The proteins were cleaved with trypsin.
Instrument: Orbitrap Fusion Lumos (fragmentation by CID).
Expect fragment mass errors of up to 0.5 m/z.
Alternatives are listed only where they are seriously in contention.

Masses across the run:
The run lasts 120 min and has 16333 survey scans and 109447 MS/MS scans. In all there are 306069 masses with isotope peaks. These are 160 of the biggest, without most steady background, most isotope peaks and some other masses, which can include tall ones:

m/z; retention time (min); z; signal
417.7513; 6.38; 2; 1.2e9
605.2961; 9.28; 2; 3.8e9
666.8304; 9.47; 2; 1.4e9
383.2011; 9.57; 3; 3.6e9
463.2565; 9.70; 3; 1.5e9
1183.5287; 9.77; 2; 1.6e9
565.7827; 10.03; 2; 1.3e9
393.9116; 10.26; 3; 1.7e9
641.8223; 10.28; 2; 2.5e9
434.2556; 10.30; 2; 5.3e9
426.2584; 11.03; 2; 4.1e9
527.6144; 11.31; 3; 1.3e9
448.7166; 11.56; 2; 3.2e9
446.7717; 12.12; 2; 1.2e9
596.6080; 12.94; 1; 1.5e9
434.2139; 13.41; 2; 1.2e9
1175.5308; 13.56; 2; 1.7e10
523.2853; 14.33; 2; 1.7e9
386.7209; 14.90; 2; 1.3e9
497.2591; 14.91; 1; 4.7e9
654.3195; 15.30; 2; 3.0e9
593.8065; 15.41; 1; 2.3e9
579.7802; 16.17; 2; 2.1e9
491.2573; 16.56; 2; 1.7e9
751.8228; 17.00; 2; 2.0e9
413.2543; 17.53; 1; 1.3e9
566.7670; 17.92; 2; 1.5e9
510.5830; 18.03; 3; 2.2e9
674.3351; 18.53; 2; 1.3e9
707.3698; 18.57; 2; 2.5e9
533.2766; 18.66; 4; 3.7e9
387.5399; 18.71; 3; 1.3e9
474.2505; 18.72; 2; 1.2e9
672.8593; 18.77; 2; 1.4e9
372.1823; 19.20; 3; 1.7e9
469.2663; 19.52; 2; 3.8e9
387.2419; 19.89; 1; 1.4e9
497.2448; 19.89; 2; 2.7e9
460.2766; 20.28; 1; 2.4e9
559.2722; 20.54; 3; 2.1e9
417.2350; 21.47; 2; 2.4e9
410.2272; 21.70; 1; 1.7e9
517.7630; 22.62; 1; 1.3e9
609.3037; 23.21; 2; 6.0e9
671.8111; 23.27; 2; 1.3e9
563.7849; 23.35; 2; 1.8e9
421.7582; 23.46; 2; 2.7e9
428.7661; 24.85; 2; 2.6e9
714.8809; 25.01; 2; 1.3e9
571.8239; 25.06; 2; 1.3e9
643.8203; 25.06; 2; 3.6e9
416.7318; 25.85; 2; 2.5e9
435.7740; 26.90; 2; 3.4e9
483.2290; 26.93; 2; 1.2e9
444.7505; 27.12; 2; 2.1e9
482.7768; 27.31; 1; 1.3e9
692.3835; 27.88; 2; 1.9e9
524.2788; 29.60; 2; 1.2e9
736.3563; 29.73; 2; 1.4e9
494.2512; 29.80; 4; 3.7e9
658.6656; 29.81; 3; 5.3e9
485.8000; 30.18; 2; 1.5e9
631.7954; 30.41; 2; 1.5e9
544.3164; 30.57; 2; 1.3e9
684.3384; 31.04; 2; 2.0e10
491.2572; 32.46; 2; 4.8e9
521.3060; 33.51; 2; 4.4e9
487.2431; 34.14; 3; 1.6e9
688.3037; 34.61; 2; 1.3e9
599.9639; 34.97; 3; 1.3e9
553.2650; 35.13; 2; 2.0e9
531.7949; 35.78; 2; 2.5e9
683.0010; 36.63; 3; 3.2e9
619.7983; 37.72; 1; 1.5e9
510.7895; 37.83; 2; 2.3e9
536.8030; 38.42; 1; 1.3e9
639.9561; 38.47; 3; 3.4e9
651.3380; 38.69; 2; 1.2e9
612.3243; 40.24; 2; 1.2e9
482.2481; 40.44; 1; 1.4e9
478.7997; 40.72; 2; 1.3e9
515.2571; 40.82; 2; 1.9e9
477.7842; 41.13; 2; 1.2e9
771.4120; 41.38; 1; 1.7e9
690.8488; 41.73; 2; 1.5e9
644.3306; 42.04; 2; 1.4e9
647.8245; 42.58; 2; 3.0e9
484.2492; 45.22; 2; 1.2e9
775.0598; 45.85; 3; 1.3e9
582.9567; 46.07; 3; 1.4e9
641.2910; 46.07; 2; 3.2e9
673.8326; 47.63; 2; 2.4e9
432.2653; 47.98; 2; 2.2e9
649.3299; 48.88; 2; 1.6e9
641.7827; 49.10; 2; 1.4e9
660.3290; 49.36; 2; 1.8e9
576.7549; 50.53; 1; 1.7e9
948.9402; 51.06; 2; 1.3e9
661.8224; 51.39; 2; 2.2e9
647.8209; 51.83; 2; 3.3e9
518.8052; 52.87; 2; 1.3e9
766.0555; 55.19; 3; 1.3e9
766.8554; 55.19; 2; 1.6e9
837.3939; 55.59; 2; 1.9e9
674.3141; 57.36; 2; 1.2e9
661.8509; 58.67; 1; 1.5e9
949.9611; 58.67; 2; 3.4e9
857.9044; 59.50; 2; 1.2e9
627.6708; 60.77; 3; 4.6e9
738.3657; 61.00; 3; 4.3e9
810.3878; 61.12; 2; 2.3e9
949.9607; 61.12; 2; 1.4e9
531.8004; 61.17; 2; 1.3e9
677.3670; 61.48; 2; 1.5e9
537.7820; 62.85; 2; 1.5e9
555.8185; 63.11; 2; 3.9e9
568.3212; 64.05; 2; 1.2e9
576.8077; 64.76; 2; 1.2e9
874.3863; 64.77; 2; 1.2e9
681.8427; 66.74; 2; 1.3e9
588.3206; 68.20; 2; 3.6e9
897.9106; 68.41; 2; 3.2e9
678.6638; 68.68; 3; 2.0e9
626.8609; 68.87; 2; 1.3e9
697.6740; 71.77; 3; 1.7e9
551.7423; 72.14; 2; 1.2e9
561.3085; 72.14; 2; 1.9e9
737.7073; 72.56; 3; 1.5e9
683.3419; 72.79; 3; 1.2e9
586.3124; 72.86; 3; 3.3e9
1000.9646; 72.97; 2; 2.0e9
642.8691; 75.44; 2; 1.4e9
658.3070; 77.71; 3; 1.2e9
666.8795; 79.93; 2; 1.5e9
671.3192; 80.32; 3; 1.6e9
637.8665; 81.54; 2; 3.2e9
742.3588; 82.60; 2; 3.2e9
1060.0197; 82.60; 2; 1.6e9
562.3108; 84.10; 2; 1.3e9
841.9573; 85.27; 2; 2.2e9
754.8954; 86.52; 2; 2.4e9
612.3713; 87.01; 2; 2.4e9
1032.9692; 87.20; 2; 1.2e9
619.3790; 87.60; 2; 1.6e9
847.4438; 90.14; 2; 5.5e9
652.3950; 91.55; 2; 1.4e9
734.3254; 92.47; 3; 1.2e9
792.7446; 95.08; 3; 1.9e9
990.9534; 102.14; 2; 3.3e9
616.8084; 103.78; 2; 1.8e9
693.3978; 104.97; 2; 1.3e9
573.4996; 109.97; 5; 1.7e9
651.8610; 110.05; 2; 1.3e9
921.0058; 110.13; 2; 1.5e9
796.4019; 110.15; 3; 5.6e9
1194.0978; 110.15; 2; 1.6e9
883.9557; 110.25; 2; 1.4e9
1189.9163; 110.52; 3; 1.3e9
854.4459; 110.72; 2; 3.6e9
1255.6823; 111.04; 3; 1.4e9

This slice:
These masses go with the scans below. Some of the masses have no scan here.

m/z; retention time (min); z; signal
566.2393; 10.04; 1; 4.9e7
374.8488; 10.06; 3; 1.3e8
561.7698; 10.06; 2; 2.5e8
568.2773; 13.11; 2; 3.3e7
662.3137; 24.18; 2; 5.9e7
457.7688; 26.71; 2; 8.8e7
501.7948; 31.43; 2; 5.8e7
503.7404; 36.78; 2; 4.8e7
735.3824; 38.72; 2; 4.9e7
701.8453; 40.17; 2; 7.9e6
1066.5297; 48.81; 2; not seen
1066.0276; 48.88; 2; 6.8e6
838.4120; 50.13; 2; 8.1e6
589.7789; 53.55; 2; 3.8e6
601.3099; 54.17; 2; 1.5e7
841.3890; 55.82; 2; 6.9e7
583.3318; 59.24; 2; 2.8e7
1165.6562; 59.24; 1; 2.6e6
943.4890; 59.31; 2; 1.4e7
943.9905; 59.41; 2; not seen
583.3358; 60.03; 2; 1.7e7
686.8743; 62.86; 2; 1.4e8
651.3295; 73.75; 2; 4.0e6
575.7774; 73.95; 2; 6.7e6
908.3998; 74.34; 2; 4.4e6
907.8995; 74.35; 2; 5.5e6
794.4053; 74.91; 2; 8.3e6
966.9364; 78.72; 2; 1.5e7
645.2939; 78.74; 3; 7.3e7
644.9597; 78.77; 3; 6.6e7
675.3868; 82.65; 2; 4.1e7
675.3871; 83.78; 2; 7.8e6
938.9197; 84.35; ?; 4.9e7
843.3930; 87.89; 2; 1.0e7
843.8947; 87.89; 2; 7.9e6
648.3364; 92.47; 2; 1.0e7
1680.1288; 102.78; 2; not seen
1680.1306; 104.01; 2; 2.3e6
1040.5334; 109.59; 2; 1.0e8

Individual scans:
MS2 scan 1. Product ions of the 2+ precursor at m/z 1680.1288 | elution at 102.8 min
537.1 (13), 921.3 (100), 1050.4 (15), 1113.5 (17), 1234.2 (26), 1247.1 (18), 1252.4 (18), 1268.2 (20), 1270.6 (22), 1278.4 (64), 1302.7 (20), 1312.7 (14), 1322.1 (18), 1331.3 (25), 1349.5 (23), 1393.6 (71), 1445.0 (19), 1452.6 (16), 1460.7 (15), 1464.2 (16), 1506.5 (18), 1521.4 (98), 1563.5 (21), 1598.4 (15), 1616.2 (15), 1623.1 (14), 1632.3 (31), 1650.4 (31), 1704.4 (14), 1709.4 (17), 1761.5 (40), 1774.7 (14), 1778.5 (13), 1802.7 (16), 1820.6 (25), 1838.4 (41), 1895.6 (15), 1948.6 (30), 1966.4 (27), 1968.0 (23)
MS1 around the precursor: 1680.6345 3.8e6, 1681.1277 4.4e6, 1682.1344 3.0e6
Interpreted peaks:
| m/z | ion |
|---|---|
| 921.3 | y6 |
| 1050.4 | y7 |
| 1278.4 | y8 |
| 1393.6 | y9 |
| 1464.2 | y10 |
| 1521.4 | y11 |
| 1650.4 | y12 |
| 1778.5 | y13 |
| 1302.7 | y20^2 |
| 1331.3 | y21^2 |
| 1445.0 | y22^2 |
| 1252.4 | b10 |
| 1709.4 | b13 |
| 1838.4 | b14 |
| 1895.6 | b15 |
| 1966.4 | b16 |
| 1761.5 | y13-NH3 |
| 1322.1 | y21-H2O^2 |
| 1234.2 | b10-H2O |
| 1563.5 | b12-H2O |
| 1820.6 | b14-H2O |
| 1948.6 | b16-H2O |
Candidate sequences:
* LC[Nethylmaleimide]EC[Nethylmaleimide]GPDGQVTC[Nethylmaleimide]QEGADC[Nethylmaleimide]EPYEEC[Nethylmaleimide]R | 99%

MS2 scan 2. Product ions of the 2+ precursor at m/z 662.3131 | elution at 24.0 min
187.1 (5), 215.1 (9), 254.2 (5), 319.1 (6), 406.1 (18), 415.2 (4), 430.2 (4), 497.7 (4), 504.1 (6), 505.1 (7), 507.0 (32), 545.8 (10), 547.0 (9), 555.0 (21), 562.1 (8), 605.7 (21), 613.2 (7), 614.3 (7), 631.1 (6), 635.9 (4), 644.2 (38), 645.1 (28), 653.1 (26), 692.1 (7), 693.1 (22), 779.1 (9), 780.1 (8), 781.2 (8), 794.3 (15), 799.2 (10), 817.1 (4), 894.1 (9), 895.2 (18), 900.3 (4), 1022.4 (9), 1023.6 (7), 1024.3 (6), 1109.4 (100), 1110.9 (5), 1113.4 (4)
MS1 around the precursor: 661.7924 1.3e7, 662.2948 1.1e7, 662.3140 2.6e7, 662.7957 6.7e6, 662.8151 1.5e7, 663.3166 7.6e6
Interpreted peaks:
| m/z | ion |
|---|---|
| 319.1 | y3 |
| 406.1 | y4 |
| 507.0 | y5 |
| 693.1 | y7 |
| 794.3 | y8 |
| 1022.4 | y9 |
| 1109.4 | y10 |
| 555.0 | y10^2 |
| 215.1 | b2 |
| 631.1 | b5 |
| 613.2 | b5-H2O |
| 799.2 | b7-H2O |
| 900.3 | b8-H2O |
| 187.1 | a2 |
| 653.1 | parent-H2O^2 |
| 1023.6 | y9+i |
Candidate sequences:
* TISC[Nethylmaleimide]TSVTSSGR | 99%

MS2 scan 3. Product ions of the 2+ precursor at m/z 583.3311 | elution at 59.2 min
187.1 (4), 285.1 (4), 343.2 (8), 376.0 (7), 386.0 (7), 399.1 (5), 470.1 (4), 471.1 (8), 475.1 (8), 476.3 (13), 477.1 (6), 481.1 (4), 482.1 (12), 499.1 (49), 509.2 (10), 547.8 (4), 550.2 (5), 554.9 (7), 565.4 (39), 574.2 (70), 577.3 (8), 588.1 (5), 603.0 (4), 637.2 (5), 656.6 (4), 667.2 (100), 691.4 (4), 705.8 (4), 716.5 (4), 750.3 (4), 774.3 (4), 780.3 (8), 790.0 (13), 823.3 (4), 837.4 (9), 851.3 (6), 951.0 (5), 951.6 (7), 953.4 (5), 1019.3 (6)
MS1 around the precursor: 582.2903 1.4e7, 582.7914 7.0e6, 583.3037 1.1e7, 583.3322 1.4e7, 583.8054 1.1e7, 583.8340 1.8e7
Interpreted peaks:
| m/z | ion |
|---|---|
| 343.2 | y3 |
| 667.2 | y6 |
| 780.3 | y7 |
| 837.4 | y8 |
| 476.3 | y9^2 |
| 386.0 | b4 |
| 499.1 | b5 |
| 823.3 | b8 |
| 1019.3 | b10 |
| 481.1 | b5-H2O |
| 482.1 | b5-NH3 |
| 691.4 | b7-H2O |
| 187.1 | a2 |
| 471.1 | a5 |
| 574.2 | parent-H2O^2 |
Candidate sequences:
* DVNGLPLNPVK | 90%

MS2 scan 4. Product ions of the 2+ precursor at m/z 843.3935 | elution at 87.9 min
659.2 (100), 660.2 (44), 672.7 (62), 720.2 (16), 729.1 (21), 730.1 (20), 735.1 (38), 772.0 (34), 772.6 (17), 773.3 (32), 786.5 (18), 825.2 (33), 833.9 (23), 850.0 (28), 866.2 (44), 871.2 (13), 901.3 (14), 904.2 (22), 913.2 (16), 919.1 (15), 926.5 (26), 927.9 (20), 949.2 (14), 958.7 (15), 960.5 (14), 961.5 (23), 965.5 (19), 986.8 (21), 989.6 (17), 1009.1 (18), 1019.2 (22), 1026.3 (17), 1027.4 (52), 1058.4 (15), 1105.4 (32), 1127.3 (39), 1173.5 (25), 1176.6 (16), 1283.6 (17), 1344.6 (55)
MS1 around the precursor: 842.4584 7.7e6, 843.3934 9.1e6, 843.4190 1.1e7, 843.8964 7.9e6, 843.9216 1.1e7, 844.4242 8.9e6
Interpreted peaks:
| m/z | ion |
|---|---|
| 1127.3 | y9 |
| 1283.6 | y11 |
| 965.5 | b8-H2O |
Candidate sequences:
* DTWGVNYFQIEGEK | 65%
* another sequence or form | 35%

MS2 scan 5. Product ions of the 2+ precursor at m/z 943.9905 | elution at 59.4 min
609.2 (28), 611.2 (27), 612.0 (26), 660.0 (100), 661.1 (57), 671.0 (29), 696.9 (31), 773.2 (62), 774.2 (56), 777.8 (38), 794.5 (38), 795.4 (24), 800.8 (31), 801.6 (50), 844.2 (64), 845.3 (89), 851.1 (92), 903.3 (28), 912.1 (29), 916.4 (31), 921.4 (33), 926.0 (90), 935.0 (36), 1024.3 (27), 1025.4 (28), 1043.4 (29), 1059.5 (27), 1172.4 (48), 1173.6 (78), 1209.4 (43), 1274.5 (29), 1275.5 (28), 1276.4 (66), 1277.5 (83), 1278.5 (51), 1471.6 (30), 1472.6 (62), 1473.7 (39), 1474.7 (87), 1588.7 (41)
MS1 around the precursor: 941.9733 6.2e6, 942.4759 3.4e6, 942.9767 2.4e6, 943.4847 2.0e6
Interpreted peaks:
| m/z | ion |
|---|---|
| 660.0 | y5 |
| 773.2 | y6 |
| 844.2 | y7 |
| 1172.4 | y10 |
| 794.5 | y15^2 |
| 851.1 | y16^2 |
| 912.1 | b10-NH3 |
| 1024.3 | b11-H2O |
| 1025.4 | b11-NH3 |
Candidate sequences:
* NALGGTSINTLALNQENR via the M+1 peak | 85%
* another sequence or form | 15%

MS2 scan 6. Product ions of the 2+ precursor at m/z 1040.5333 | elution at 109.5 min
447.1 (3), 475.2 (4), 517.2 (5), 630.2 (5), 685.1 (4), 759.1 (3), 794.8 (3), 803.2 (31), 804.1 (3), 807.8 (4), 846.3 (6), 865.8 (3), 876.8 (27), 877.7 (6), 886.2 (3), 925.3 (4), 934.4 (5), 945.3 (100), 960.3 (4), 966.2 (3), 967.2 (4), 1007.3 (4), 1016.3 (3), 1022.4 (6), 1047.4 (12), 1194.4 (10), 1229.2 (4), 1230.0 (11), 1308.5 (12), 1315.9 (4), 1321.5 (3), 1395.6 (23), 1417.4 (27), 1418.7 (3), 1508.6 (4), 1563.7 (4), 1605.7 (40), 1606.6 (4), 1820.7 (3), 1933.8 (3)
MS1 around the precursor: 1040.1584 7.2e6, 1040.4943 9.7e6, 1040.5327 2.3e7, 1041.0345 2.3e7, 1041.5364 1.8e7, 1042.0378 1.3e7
Interpreted peaks:
| m/z | ion |
|---|---|
| 517.2 | y4 |
| 630.2 | y5 |
| 846.3 | y7 |
| 960.3 | y8 |
| 1047.4 | y9 |
| 1194.4 | y10 |
| 1308.5 | y11 |
| 1395.6 | y12 |
| 1508.6 | y13 |
| 1605.7 | y14 |
| 803.2 | y14^2 |
| 876.8 | y15^2 |
| 934.4 | y16^2 |
| 475.2 | b4 |
| 685.1 | b6 |
| 886.2 | b8 |
| 1321.5 | b12 |
| 1563.7 | b14 |
| 1820.7 | b16 |
| 1933.8 | b17 |
| 925.3 | y16-H2O^2 |
| 1016.3 | b9-NH3 |
| 447.1 | a4 |
| 1606.6 | y14+i |
Candidate sequences:
* VIDFPISNFSNSEIEQIK | 99%

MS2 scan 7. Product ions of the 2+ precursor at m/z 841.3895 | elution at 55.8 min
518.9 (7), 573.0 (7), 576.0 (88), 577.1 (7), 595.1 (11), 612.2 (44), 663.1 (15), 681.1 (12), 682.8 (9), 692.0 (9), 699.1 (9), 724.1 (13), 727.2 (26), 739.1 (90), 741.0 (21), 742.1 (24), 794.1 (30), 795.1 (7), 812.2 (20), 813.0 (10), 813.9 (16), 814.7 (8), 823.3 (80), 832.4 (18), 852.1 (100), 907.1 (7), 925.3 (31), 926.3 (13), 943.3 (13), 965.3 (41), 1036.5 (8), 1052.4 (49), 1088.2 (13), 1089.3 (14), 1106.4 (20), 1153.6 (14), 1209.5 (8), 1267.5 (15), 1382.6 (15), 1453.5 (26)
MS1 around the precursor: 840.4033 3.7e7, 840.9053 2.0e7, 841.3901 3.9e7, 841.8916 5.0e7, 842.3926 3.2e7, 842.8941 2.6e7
Interpreted peaks:
| m/z | ion |
|---|---|
| 518.9 | y4 |
| 576.0 | y5 |
| 739.1 | y6 |
| 852.1 | y7 |
| 965.3 | y8 |
| 1052.4 | y9 |
| 1153.6 | y10 |
| 1267.5 | y11 |
| 1382.6 | y12 |
| 692.0 | y12^2 |
| 1453.5 | y13 |
| 727.2 | y13^2 |
| 943.3 | b9 |
| 1106.4 | b10 |
| 682.8 | y12-H2O^2 |
| 612.2 | b6-H2O |
| 699.1 | b7-H2O |
| 812.2 | b8-H2O |
| 925.3 | b9-H2O |
| 1089.3 | b10-NH3 |
| 832.4 | parent-H2O^2 |
| 813.0 | b8-H2O+i |
Candidate sequences:
* EVADNTSILYGGSC[Nethylmaleimide]K | 99%

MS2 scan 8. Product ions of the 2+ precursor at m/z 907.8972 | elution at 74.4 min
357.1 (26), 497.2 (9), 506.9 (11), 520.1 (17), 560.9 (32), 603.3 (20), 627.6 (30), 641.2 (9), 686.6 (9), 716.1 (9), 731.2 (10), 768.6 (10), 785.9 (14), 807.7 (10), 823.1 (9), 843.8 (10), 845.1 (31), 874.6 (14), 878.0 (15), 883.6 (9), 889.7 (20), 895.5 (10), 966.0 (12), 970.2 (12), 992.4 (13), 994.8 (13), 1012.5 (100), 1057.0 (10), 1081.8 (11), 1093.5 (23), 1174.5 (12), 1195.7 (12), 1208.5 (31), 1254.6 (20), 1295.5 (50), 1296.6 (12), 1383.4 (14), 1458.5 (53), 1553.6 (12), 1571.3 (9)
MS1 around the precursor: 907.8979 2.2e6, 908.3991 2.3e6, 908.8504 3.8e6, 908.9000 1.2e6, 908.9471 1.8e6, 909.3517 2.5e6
Interpreted peaks:
| m/z | ion |
|---|---|
| 603.3 | y4 |
| 731.2 | y5 |
| 992.4 | y7 |
| 497.2 | y7^2 |
| 1093.5 | y8 |
| 1208.5 | y9 |
| 1295.5 | y10 |
| 1458.5 | y11 |
| 357.1 | b3 |
| 520.1 | b4 |
| 1553.6 | b12 |
| 1296.6 | y10+i |
Candidate sequences:
* NELYSDTFNQC[Nethylmaleimide]LDK | 99%

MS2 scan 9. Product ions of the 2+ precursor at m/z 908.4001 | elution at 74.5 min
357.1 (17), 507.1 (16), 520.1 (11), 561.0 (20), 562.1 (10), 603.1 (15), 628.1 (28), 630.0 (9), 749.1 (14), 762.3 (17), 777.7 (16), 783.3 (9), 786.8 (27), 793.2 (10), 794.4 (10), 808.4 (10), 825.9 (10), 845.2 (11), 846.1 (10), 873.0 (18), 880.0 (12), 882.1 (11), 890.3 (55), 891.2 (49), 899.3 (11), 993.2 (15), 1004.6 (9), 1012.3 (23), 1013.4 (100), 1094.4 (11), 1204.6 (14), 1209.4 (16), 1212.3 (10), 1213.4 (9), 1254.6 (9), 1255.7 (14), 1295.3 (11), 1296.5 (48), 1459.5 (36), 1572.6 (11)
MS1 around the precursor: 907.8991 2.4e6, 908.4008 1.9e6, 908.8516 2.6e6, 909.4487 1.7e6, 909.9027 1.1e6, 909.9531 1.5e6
Interpreted peaks:
| m/z | ion |
|---|---|
| 603.1 | y4 |
| 993.2 | y7 |
| 1094.4 | y8 |
| 1209.4 | y9 |
| 1296.5 | y10 |
| 1459.5 | y11 |
| 1572.6 | y12 |
| 786.8 | y12^2 |
| 357.1 | b3 |
| 520.1 | b4 |
| 899.3 | parent-H2O^2 |
Candidate sequences:
* NELYSDTFN[Deamidated]QC[Nethylmaleimide]LDK | 30%
* NELYSDTFNQ[Deamidated]C[Nethylmaleimide]LDK | 15%
* another sequence or form | 55%

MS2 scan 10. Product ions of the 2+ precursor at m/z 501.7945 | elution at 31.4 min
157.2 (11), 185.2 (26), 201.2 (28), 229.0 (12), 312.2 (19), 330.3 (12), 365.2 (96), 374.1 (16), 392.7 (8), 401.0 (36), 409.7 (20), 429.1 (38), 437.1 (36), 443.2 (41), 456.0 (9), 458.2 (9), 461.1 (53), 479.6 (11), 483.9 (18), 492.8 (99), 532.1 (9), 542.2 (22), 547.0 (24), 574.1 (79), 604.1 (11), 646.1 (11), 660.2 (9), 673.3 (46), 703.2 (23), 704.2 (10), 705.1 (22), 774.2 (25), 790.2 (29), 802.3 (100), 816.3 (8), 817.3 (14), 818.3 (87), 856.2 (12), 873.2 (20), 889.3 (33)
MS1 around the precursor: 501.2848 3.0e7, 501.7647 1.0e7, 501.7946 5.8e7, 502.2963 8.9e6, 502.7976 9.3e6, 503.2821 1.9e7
Interpreted peaks:
| m/z | ion |
|---|---|
| 374.1 | y3 |
| 461.1 | y4 |
| 574.1 | y5 |
| 673.3 | y6 |
| 802.3 | y7 |
| 889.3 | y8 |
| 429.1 | b4 |
| 542.2 | b5 |
| 392.7 | y7-H2O^2 |
| 312.2 | b3-H2O |
| 492.8 | parent-H2O^2 |
Candidate sequences:
* ISEVISNLK | 99%

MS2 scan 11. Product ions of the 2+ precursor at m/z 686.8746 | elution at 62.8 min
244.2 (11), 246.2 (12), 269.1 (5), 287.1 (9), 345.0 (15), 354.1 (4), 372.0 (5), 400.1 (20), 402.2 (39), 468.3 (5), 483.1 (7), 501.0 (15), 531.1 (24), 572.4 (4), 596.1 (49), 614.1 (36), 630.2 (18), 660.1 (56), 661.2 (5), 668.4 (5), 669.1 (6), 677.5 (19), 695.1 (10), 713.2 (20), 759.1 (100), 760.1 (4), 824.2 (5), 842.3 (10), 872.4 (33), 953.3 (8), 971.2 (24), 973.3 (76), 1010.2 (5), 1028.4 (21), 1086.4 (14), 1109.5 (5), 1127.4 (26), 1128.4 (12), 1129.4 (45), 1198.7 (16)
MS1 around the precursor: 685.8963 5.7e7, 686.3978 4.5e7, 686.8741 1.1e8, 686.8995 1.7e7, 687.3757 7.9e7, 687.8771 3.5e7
Interpreted peaks:
| m/z | ion |
|---|---|
| 246.2 | y2 |
| 345.0 | y3 |
| 402.2 | y4 |
| 531.1 | y5 |
| 660.1 | y6 |
| 759.1 | y7 |
| 872.4 | y8 |
| 973.3 | y9 |
| 1086.4 | y10 |
| 287.1 | b4 |
| 400.1 | b5 |
| 501.0 | b6 |
| 614.1 | b7 |
| 713.2 | b8 |
| 842.3 | b9 |
| 971.2 | b10 |
| 1028.4 | b11 |
| 1127.4 | b12 |
| 1198.7 | b13 |
| 269.1 | b4-H2O |
| 483.1 | b6-H2O |
| 596.1 | b7-H2O |
| 695.1 | b8-H2O |
| 824.2 | b9-H2O |
| 953.3 | b10-H2O |
| 1010.2 | b11-H2O |
| 1109.5 | b12-H2O |
| 372.0 | a5 |
| 677.5 | parent-H2O^2 |
| 661.2 | y6+i |
| 760.1 | y7+i |
| 1128.4 | b12+i |
Candidate sequences:
* GASAITIVEEGVAR | 99%

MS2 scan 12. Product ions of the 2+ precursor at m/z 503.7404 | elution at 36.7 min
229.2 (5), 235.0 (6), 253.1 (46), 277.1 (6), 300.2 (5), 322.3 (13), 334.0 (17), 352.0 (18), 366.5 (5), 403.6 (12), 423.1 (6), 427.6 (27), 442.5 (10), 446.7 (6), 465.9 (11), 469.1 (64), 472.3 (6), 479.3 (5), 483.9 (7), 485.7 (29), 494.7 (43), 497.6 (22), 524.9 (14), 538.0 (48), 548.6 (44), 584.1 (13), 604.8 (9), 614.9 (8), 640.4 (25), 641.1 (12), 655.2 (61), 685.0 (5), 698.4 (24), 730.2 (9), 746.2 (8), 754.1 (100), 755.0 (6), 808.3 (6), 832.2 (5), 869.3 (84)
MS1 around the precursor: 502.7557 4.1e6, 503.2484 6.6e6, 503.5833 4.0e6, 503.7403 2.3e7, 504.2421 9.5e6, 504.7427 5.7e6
Interpreted peaks:
| m/z | ion |
|---|---|
| 322.3 | y2 |
| 469.1 | y3 |
| 584.1 | y4 |
| 655.2 | y5 |
| 754.1 | y6 |
| 869.3 | y7 |
| 253.1 | b2 |
| 352.0 | b3 |
| 423.1 | b4 |
| 538.0 | b5 |
| 685.0 | b6 |
| 832.2 | b7 |
| 235.0 | b2-H2O |
| 334.0 | b3-H2O |
| 494.7 | parent-H2O^2 |
| 755.0 | y6+i |
Candidate sequences:
* HDVADFFR | 99%

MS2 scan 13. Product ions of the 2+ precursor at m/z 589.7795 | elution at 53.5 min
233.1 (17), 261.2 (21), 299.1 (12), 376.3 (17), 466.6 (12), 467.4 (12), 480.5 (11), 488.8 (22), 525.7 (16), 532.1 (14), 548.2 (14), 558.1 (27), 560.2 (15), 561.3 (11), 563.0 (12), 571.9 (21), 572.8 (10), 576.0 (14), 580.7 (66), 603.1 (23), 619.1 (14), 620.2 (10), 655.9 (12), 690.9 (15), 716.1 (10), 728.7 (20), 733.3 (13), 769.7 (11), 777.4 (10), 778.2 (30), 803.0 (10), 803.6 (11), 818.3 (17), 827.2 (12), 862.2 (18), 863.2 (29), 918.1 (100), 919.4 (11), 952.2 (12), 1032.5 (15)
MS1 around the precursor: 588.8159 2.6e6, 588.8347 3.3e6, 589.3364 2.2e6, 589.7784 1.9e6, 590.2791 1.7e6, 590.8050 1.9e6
Interpreted peaks:
| m/z | ion |
|---|---|
| 603.1 | y4 |
| 716.1 | y5 |
| 918.1 | y7 |
| 376.3 | b3 |
| 1032.5 | b8 |
| 558.1 | b5-H2O |
| 233.1 | a2 |
| 261.2 | y2 or b2 |
| 580.7 | parent-H2O^2 |
Candidate sequences:
* LFDSIC[Nethylmaleimide]NNK | 99%

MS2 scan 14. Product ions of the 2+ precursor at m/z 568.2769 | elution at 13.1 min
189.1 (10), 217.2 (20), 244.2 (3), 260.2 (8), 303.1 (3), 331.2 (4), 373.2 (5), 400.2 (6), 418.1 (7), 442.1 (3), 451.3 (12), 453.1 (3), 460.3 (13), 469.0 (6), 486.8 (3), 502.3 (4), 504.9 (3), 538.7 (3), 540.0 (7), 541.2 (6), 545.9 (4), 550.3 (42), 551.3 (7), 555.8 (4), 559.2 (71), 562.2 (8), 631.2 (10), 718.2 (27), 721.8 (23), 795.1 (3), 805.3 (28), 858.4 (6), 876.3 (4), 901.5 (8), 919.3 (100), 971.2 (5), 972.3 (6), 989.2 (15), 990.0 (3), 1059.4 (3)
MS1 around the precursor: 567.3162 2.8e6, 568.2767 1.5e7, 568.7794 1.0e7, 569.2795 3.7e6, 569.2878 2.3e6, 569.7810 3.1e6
Interpreted peaks:
| m/z | ion |
|---|---|
| 260.2 | y2 |
| 373.2 | y3 |
| 502.3 | y4 |
| 631.2 | y5 |
| 718.2 | y6 |
| 805.3 | y7 |
| 919.3 | y8 |
| 460.3 | y8^2 |
| 217.2 | b2 |
| 418.1 | b4 |
| 504.9 | b5 |
| 876.3 | b8 |
| 989.2 | b9 |
| 901.5 | y8-H2O |
| 451.3 | y8-H2O^2 |
| 400.2 | b4-H2O |
| 858.4 | b8-H2O |
| 971.2 | b9-H2O |
| 972.3 | b9-NH3 |
| 189.1 | a2 |
| 303.1 | a3 |
| 559.2 | parent-H2O^2 |
Candidate sequences:
* SENSSEELLK | 99%

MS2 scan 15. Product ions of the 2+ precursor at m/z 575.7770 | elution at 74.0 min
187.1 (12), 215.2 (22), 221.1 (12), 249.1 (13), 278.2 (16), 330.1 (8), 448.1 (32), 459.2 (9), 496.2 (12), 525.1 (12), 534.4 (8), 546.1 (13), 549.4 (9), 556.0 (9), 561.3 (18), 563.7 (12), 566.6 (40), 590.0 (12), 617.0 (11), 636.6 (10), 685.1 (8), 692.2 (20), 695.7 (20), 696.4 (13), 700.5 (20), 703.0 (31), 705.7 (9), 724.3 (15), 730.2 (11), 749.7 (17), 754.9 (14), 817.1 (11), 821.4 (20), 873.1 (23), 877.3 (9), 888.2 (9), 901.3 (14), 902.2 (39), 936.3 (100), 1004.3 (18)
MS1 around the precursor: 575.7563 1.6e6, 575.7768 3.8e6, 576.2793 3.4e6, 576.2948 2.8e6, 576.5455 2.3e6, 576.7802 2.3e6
Interpreted peaks:
| m/z | ion |
|---|---|
| 278.2 | y2 |
| 448.1 | y4 |
| 561.3 | y5 |
| 692.2 | y6 |
| 821.4 | y7 |
| 936.3 | y8 |
| 215.2 | b2 |
| 330.1 | b3 |
| 459.2 | b4 |
| 590.0 | b5 |
| 703.0 | b6 |
| 873.1 | b8 |
| 1004.3 | b9 |
| 685.1 | b6-H2O |
| 566.6 | parent-H2O^2 |
Candidate sequences:
* DVDEMIGIMK | 99%

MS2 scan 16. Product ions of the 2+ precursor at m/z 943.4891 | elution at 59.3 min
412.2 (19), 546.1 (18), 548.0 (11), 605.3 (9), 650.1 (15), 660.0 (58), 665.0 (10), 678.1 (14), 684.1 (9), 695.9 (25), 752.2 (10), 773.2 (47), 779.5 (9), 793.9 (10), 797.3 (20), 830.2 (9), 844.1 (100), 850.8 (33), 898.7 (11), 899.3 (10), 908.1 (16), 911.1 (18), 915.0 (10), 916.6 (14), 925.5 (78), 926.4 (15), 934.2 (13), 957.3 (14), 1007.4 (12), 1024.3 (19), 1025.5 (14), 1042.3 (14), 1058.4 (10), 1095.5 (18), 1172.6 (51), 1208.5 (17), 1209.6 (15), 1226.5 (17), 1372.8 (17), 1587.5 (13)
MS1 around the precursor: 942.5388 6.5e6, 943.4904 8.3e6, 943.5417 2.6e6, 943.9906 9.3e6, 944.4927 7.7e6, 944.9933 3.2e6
Interpreted peaks:
| m/z | ion |
|---|---|
| 546.1 | y4 |
| 660.0 | y5 |
| 773.2 | y6 |
| 844.1 | y7 |
| 957.3 | y8 |
| 1058.4 | y9 |
| 1172.6 | y10 |
| 1587.5 | y15 |
| 850.8 | y16^2 |
| 1042.3 | b11 |
| 1226.5 | b13 |
| 1024.3 | b11-H2O |
| 1095.5 | b12-H2O |
| 1208.5 | b13-H2O |
| 934.2 | parent-H2O^2 |
Candidate sequences:
* NALGGTSINTLALNQENR | 99%

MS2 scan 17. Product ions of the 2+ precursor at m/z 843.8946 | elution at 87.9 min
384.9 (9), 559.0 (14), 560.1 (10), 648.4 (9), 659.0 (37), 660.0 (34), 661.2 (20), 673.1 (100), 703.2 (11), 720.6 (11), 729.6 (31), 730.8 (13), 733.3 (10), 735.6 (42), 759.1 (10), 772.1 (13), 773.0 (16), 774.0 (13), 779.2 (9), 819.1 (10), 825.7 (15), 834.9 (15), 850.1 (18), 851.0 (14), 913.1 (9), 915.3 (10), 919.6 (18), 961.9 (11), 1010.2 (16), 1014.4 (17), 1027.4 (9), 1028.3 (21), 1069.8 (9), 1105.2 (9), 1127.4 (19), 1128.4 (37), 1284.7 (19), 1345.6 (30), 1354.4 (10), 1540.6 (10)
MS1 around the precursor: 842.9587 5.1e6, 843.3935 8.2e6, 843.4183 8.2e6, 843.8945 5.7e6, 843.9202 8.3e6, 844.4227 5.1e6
Interpreted peaks:
| m/z | ion |
|---|---|
| 703.2 | y6 |
| 850.1 | y7 |
| 1127.4 | y9 |
| 735.6 | y12^2 |
| 559.0 | b5 |
| 673.1 | b6 |
| 384.9 | b3-H2O |
| 819.1 | b7-NH3 |
Candidate sequences:
* DTWGVNYFQIEGEK via the M+1 peak | 45%
* DTWGVNYFQ[Deamidated]IEGEK | 5%
* DTWGVN[Deamidated]YFQIEGEK | 5%
* another sequence or form | 45%

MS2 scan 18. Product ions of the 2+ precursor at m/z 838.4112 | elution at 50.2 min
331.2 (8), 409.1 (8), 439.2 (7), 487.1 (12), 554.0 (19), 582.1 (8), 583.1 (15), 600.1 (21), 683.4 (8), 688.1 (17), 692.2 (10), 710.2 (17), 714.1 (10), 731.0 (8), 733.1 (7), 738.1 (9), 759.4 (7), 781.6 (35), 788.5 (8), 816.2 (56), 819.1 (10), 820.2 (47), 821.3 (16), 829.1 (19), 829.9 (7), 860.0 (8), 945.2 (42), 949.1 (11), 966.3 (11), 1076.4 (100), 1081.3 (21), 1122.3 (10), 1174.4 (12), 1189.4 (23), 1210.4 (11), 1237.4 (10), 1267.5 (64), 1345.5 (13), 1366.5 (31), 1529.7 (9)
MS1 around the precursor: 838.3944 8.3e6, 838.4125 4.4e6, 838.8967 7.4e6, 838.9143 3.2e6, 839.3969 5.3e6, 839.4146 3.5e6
Interpreted peaks:
| m/z | ion |
|---|---|
| 439.2 | y3 |
| 554.0 | y4 |
| 966.3 | y8 |
| 1081.3 | y9 |
| 1210.4 | y10 |
| 1267.5 | y11 |
| 1366.5 | y12 |
| 733.1 | y13^2 |
| 781.6 | y14^2 |
| 409.1 | b4 |
| 710.2 | b7 |
| 1237.4 | b12 |
| 1529.7 | b14 |
| 692.2 | b7-H2O |
| 820.2 | b8-H2O or y7-H2O |
| 829.1 | parent-H2O^2 |
Candidate sequences:
* LPVVGEDQGNIDYEK | 99%

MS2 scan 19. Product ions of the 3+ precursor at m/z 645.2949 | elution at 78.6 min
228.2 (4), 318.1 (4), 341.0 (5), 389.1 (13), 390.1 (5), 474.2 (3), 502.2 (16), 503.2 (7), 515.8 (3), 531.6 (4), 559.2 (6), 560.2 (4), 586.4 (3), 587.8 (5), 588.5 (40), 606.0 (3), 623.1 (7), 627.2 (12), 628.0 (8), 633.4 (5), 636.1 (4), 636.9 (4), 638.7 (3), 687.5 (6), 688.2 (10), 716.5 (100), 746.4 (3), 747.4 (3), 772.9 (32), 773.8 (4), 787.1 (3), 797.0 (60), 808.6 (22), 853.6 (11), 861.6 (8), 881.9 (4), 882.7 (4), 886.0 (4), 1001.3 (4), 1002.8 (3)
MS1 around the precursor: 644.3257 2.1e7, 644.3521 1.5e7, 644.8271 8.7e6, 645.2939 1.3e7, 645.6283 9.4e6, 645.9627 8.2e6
Interpreted peaks:
| m/z | ion |
|---|---|
| 623.1 | y10^2 |
| 716.5 | y12^2 |
| 772.9 | y13^2 |
| 808.6 | y14^2 |
| 881.9 | y15^2 |
| 588.5 | y15^3 |
| 318.1 | b3 |
| 389.1 | b4 |
| 502.2 | b5 |
| 559.2 | b6 |
| 688.2 | b7 or y11^2 |
| 503.2 | b5+i |
Candidate sequences:
* GLFAIGEC[Nethylmaleimide]NFSDHGANR via the M+1 peak | 90%

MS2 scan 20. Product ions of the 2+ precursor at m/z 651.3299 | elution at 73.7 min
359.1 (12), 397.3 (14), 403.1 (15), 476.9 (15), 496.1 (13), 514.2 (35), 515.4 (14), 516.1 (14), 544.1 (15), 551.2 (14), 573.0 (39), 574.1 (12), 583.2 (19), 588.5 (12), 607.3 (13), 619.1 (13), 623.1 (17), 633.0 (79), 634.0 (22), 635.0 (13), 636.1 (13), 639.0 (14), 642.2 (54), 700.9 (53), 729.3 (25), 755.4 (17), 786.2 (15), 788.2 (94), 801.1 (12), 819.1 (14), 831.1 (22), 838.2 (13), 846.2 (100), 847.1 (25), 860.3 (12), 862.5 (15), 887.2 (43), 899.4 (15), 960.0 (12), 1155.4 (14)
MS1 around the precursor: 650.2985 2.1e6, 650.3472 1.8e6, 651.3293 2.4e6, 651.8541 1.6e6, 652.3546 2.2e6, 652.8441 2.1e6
Interpreted peaks:
| m/z | ion |
|---|---|
| 403.1 | y2 |
| 516.1 | y3 |
| 573.0 | y4 |
| 700.9 | y6 |
| 788.2 | y7 |
| 887.2 | y8 |
| 544.1 | y10^2 |
| 514.2 | b5 |
| 729.3 | b8 |
| 786.2 | b9 |
| 899.4 | b10 |
| 496.1 | b5-H2O |
| 583.2 | b6-H2O |
| 642.2 | parent-H2O^2 |
| 574.1 | y4+i |
Candidate sequences:
* DVSLVSGAGIC[Nethylmaleimide]R | 99%

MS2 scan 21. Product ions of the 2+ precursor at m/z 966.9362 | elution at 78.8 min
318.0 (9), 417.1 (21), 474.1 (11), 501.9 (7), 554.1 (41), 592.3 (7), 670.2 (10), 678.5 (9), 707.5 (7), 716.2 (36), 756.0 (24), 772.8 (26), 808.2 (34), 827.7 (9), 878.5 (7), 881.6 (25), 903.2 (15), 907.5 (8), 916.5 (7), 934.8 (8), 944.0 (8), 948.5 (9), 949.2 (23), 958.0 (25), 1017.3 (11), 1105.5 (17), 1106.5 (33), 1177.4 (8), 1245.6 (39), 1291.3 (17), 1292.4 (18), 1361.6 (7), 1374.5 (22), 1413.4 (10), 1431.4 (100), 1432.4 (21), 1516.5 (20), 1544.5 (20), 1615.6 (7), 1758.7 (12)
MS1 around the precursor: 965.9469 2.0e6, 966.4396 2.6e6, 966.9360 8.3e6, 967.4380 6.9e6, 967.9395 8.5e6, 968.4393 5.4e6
Interpreted peaks:
| m/z | ion |
|---|---|
| 417.1 | y4 |
| 554.1 | y5 |
| 756.0 | y7 |
| 903.2 | y8 |
| 1017.3 | y9 |
| 1245.6 | y10 |
| 1374.5 | y11 |
| 1431.4 | y12 |
| 716.2 | y12^2 |
| 1544.5 | y13 |
| 772.8 | y13^2 |
| 1615.6 | y14 |
| 808.2 | y14^2 |
| 881.6 | y15^2 |
| 318.0 | b3 |
| 501.9 | b5 |
| 916.5 | b8 |
| 1177.4 | b10 |
| 1516.5 | b13 |
| 1758.7 | b16 |
| 1413.4 | y12-H2O |
| 670.2 | b7-H2O |
| 1361.6 | b12-H2O |
| 474.1 | a5 |
| 958.0 | parent-H2O^2 |
| 1432.4 | y12+i |
Candidate sequences:
* GLFAIGEC[Nethylmaleimide]NFSDHGANR | 99%

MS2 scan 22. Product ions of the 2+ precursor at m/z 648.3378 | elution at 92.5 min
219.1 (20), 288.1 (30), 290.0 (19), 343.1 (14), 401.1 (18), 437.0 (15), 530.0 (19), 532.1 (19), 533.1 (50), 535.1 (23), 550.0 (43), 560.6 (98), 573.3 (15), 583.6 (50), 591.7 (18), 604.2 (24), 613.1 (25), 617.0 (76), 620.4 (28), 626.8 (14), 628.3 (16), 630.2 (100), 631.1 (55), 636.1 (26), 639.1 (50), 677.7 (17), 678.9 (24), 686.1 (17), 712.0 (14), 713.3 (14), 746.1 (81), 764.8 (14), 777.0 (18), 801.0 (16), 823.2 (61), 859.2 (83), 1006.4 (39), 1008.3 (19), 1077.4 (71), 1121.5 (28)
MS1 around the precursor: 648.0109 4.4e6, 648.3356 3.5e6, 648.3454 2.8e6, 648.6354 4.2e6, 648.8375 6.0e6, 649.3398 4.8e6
Interpreted peaks:
| m/z | ion |
|---|---|
| 288.1 | y2 |
| 401.1 | y3 |
| 530.0 | y4 |
| 617.0 | y5 |
| 746.1 | y6 |
| 859.2 | y7 |
| 1006.4 | y8 |
| 1077.4 | y9 |
| 290.0 | b3 |
| 437.0 | b4 |
| 550.0 | b5 |
| 678.9 | b6 |
| 1008.3 | b9 |
| 1121.5 | b10 |
| 532.1 | b5-H2O |
| 639.1 | parent-H2O^2 |
Candidate sequences:
* SMAFLESELLR | 99%

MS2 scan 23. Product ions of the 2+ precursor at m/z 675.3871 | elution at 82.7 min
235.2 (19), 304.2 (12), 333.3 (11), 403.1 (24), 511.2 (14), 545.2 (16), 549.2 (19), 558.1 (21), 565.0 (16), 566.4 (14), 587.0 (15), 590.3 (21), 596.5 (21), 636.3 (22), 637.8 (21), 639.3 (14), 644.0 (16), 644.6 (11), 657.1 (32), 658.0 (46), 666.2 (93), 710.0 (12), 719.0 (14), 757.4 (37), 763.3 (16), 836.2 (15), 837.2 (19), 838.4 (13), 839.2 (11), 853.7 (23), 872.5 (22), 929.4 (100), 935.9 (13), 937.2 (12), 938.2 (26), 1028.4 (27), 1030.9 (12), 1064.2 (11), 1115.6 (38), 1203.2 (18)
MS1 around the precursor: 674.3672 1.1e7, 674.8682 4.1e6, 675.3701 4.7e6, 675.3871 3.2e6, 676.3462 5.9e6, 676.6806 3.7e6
Interpreted peaks:
| m/z | ion |
|---|---|
| 545.2 | y5 |
| 658.0 | y6 |
| 757.4 | y7 |
| 872.5 | y8 |
| 929.4 | y9 |
| 1028.4 | y10 |
| 1115.6 | y11 |
| 235.2 | b2 |
| 304.2 | b3-H2O |
| 403.1 | b4-H2O |
| 666.2 | parent-H2O^2 |
Candidate sequences:
* YASVGDVIVVSIK | 99%

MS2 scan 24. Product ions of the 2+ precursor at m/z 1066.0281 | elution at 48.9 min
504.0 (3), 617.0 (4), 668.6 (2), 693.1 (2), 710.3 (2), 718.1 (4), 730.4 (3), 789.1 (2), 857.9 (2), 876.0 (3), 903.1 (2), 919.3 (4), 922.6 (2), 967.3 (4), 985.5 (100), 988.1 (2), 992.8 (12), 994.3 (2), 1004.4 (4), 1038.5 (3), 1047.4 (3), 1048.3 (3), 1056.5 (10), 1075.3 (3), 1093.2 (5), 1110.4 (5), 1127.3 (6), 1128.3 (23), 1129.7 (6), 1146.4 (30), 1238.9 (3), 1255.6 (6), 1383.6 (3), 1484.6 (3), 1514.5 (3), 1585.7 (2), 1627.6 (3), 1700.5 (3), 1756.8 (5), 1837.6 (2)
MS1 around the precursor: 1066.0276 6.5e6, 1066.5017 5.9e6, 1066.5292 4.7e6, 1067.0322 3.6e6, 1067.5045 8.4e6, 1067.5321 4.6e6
Interpreted peaks:
| m/z | ion |
|---|---|
| 504.0 | y4 |
| 730.4 | y6 |
| 985.5 | y9 |
| 1056.5 | y10 |
| 1255.6 | y12 |
| 1383.6 | y13 |
| 1484.6 | y14 |
| 1585.7 | y15 |
| 1004.4 | b10 |
| 1075.3 | b11 |
| 1146.4 | b12 |
| 1514.5 | b16 |
| 1627.6 | b17 |
| 1756.8 | b18 |
| 1038.5 | y10-H2O |
| 1128.3 | b12-H2O |
| 1047.4 | a11 |
Candidate sequences:
* SAQSGDTTQQAAPGTILEVEK | 99%

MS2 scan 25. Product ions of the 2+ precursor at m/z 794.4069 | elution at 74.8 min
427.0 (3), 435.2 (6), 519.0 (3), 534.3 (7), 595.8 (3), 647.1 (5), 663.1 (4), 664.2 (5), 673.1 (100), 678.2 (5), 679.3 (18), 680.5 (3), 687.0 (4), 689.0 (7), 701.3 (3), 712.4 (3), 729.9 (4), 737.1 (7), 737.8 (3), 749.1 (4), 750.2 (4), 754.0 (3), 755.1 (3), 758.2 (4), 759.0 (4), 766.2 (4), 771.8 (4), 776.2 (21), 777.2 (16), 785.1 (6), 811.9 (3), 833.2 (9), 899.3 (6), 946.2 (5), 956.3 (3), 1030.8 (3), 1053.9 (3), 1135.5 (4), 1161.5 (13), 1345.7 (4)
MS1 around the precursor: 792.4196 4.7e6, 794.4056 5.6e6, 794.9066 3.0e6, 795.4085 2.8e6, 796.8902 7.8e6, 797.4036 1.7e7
Interpreted peaks:
| m/z | ion |
|---|---|
| 435.2 | y3 |
| 534.3 | y4 |
| 647.1 | y5 |
| 776.2 | y6 |
| 833.2 | y7 |
| 946.2 | y8 |
| 1161.5 | y10 |
| 1345.7 | y12 |
| 673.1 | y12^2 |
| 729.9 | y13^2 |
| 427.0 | b4 |
| 755.1 | b7 |
| 758.2 | y6-H2O |
| 737.1 | b7-H2O |
| 1135.5 | b11-H2O |
Candidate sequences:
* EIPSSQIGEIVMER | 99%

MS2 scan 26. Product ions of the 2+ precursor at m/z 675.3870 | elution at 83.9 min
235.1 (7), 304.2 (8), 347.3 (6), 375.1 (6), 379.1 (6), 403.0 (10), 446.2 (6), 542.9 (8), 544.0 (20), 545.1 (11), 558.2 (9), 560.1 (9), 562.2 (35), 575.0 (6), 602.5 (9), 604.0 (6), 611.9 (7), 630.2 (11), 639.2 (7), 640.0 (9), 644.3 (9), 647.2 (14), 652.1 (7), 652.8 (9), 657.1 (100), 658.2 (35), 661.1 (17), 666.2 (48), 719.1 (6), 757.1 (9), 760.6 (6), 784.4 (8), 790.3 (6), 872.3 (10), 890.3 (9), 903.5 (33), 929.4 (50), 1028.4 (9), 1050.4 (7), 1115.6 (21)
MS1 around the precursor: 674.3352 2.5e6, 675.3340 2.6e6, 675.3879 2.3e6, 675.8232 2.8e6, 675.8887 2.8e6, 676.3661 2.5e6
Same precursor as scan 23. Shared peaks include that scan's y5, y6, y8, y9, y10 and y11.
Interpreted peaks:
| m/z | ion |
|---|---|
| 446.2 | y4 |
| 545.1 | y5 |
| 658.2 | y6 |
| 379.1 | y7^2 |
| 872.3 | y8 |
| 929.4 | y9 |
| 1028.4 | y10 |
| 1115.6 | y11 |
| 558.2 | y11^2 |
| 403.0 | b4-H2O |
| 575.0 | b6-H2O |
| 666.2 | parent-H2O^2 |
Candidate sequences:
* YASVGDVIVVSIK | 99%

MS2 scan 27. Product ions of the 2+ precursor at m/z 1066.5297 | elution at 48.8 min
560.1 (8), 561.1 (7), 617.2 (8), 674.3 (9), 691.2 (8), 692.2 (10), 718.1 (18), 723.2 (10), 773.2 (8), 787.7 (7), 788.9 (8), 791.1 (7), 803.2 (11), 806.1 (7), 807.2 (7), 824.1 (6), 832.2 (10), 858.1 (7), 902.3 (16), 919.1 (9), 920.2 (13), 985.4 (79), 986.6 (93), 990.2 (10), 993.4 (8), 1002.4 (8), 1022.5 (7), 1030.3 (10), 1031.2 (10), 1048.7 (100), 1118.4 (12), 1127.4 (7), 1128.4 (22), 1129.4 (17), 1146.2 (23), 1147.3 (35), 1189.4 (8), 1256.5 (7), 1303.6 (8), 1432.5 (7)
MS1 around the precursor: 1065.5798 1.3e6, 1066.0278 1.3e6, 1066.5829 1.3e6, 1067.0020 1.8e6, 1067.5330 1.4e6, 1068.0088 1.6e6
Interpreted peaks:
| m/z | ion |
|---|---|
| 617.2 | y5 |
| 985.4 | y9 |
| 1127.4 | y11 |
| 692.2 | y13^2 |
| 986.6 | y19^2 |
| 1022.5 | y20^2 |
| 1146.2 | b12 |
| 858.1 | b9-H2O |
| 1128.4 | b12-H2O |
| 1118.4 | a12 |
Candidate sequences:
* SAQSGDTTQQAAPGTILEVEK via the M+1 peak | 90%
* QC[Nethylmaleimide]GGTTRIISTTNGGQERK | 5%

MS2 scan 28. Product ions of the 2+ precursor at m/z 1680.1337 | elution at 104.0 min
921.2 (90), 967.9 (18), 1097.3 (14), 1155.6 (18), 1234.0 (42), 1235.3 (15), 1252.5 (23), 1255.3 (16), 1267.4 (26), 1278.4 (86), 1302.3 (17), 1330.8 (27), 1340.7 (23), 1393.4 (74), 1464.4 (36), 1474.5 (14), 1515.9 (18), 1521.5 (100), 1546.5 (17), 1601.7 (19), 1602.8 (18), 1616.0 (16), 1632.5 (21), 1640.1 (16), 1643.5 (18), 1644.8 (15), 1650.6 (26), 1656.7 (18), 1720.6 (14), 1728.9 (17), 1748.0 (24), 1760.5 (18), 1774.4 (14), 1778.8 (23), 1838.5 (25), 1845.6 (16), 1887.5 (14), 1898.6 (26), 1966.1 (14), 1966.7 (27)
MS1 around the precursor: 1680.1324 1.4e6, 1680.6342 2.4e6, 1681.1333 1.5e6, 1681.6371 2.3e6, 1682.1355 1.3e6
Same precursor as scan 1. Shared peaks include that scan's b16, y6, y8, y9, y10, y11, y12 and y13.
Interpreted peaks:
| m/z | ion |
|---|---|
| 921.2 | y6 |
| 1278.4 | y8 |
| 1393.4 | y9 |
| 1464.4 | y10 |
| 1521.5 | y11 |
| 1650.6 | y12 |
| 1778.8 | y13 |
| 1252.5 | b10 |
| 1838.5 | b14 |
| 1966.7 | b16 |
| 1632.5 | y12-H2O |
| 1760.5 | y13-H2O |
| 1235.3 | b10-NH3 |
Candidate sequences:
* LC[Nethylmaleimide]EC[Nethylmaleimide]GPDGQVTC[Nethylmaleimide]QEGADC[Nethylmaleimide]EPYEEC[Nethylmaleimide]R | 90%

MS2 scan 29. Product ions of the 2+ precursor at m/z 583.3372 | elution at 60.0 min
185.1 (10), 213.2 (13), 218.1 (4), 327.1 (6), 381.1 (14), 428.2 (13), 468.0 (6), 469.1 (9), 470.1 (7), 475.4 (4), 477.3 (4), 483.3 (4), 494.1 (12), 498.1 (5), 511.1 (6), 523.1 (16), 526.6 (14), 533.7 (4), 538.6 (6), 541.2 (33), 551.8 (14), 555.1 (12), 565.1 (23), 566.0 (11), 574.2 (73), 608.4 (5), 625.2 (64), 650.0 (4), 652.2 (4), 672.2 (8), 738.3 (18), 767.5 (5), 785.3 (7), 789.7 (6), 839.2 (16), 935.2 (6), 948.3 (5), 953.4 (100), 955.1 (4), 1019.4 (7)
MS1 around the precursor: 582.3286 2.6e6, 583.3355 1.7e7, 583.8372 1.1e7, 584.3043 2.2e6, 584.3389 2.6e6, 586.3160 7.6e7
Interpreted peaks:
| m/z | ion |
|---|---|
| 218.1 | y2 |
| 381.1 | y3 |
| 494.1 | y4 |
| 625.2 | y5 |
| 738.3 | y6 |
| 839.2 | y7 |
| 953.4 | y8 |
| 533.7 | y9^2 |
| 213.2 | b2 |
| 327.1 | b3 |
| 428.2 | b4 |
| 541.2 | b5 |
| 672.2 | b6 |
| 785.3 | b7 |
| 948.3 | b8 |
| 1019.4 | b9 |
| 523.1 | b5-H2O |
| 185.1 | a2 |
| 574.2 | parent-H2O^2 |
Candidate sequences:
* VINTIMLYAK | 99%

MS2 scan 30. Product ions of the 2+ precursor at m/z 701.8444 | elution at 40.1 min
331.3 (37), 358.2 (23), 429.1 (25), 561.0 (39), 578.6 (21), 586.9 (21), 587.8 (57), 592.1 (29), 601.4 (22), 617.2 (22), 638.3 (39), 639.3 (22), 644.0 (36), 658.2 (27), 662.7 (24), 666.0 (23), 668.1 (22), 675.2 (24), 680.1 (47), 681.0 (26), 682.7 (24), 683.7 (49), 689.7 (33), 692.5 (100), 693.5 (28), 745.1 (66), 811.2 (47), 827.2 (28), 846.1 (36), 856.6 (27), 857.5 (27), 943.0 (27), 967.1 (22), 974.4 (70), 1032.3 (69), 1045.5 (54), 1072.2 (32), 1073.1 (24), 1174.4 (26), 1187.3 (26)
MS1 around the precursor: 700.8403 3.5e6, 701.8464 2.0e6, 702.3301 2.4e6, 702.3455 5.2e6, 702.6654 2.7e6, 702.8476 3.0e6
Interpreted peaks:
| m/z | ion |
|---|---|
| 331.3 | y3 |
| 561.0 | y5 |
| 811.2 | y7 |
| 974.4 | y8 |
| 1045.5 | y9 |
| 1174.4 | y10 |
| 587.8 | y10^2 |
| 358.2 | b3 |
| 429.1 | b4 |
| 592.1 | b5 |
| 1072.2 | b9 |
| 692.5 | parent-H2O^2 |
| 1073.1 | b9+i |
Candidate sequences:
* DIEAYLHTEPSK | 99%

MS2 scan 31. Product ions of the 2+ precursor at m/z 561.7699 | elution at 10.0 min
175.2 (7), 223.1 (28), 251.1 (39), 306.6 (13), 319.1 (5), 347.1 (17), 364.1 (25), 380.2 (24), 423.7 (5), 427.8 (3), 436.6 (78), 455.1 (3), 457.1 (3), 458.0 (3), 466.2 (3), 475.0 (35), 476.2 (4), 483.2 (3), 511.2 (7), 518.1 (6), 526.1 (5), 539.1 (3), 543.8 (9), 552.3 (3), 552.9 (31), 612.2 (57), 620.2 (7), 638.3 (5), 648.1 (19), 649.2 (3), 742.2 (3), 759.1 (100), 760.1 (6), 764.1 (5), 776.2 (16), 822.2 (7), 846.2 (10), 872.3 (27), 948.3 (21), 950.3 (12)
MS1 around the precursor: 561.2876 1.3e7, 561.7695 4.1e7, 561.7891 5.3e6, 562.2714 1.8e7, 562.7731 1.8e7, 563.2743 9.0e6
Interpreted peaks:
| m/z | ion |
|---|---|
| 175.2 | y1 |
| 347.1 | y3 |
| 475.0 | y4 |
| 612.2 | y5 |
| 306.6 | y5^2 |
| 759.1 | y6 |
| 380.2 | y6^2 |
| 872.3 | y7 |
| 436.6 | y7^2 |
| 518.1 | y8^2 |
| 251.1 | b2 |
| 364.1 | b3 |
| 511.2 | b4 |
| 648.1 | b5 |
| 776.2 | b6 |
| 948.3 | b8 |
| 457.1 | y4-H2O |
| 458.0 | y4-NH3 |
| 742.2 | y6-NH3 |
| 223.1 | a2 |
| 483.2 | a4 |
| 620.2 | a5 |
| 552.9 | parent-H2O^2 |
| 476.2 | y4+i |
| 649.2 | b5+i |
| 760.1 | y6+i |
Candidate sequences:
* SYIFHQGDR | 99%

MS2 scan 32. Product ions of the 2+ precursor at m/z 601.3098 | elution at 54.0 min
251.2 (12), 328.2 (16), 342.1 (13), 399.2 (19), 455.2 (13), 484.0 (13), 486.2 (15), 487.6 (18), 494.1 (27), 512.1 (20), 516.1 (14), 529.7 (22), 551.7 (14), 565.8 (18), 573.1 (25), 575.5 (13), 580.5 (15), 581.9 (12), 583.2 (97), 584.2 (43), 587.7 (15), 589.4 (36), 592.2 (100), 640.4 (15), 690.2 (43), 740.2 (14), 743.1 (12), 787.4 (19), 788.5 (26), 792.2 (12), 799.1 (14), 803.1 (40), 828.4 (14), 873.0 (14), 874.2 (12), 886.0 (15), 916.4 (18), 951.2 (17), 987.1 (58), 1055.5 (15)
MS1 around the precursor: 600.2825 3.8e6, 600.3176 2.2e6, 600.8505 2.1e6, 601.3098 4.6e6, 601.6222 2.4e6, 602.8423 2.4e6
Interpreted peaks:
| m/z | ion |
|---|---|
| 690.2 | y5 |
| 803.1 | y6 |
| 916.4 | y7 |
| 987.1 | y8 |
| 399.2 | b4 |
| 512.1 | b5 |
| 740.2 | b6 |
| 1055.5 | b9 |
| 494.1 | b5-H2O or y8^2 |
| 592.2 | parent-H2O^2 |
Candidate sequences:
* LTALLC[Nethylmaleimide]GEEK | 95%

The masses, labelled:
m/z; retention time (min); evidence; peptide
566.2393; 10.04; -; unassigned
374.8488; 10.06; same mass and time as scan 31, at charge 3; SYIFHQGDR
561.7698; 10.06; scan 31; SYIFHQGDR
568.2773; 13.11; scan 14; SENSSEELLK
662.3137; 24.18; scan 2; TISC[Nethylmaleimide]TSVTSSGR
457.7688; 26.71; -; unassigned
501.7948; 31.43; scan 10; ISEVISNLK
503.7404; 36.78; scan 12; HDVADFFR
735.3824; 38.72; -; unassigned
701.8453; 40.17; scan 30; DIEAYLHTEPSK
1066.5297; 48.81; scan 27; SAQSGDTTQQAAPGTILEVEK via the M+1 peak
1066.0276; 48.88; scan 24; SAQSGDTTQQAAPGTILEVEK
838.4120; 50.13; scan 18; LPVVGEDQGNIDYEK
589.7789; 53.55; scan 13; LFDSIC[Nethylmaleimide]NNK
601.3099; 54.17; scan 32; LTALLC[Nethylmaleimide]GEEK
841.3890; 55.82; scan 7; EVADNTSILYGGSC[Nethylmaleimide]K
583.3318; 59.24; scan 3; DVNGLPLNPVK
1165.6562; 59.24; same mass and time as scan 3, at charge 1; DVNGLPLNPVK
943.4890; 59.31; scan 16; NALGGTSINTLALNQENR
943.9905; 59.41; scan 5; NALGGTSINTLALNQENR via the M+1 peak
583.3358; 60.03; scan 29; VINTIMLYAK
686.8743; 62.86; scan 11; GASAITIVEEGVAR
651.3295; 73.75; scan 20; DVSLVSGAGIC[Nethylmaleimide]R
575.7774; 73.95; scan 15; DVDEMIGIMK
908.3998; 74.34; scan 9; NELYSDTFN[Deamidated]QC[Nethylmaleimide]LDK (only a guess)
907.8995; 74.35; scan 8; NELYSDTFNQC[Nethylmaleimide]LDK
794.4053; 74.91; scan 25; EIPSSQIGEIVMER
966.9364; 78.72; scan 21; GLFAIGEC[Nethylmaleimide]NFSDHGANR
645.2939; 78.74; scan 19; GLFAIGEC[Nethylmaleimide]NFSDHGANR via the M+1 peak
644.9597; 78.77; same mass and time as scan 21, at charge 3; GLFAIGEC[Nethylmaleimide]NFSDHGANR
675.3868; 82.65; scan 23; YASVGDVIVVSIK
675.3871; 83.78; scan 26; YASVGDVIVVSIK
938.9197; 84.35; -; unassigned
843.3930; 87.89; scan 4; DTWGVNYFQIEGEK (uncertain)
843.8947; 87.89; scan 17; DTWGVNYFQIEGEK via the M+1 peak (only a guess)
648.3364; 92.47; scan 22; SMAFLESELLR
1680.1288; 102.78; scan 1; LC[Nethylmaleimide]EC[Nethylmaleimide]GPDGQVTC[Nethylmaleimide]QEGADC[Nethylmaleimide]EPYEEC[Nethylmaleimide]R
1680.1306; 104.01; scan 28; LC[Nethylmaleimide]EC[Nethylmaleimide]GPDGQVTC[Nethylmaleimide]QEGADC[Nethylmaleimide]EPYEEC[Nethylmaleimide]R
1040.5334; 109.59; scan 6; VIDFPISNFSNSEIEQIK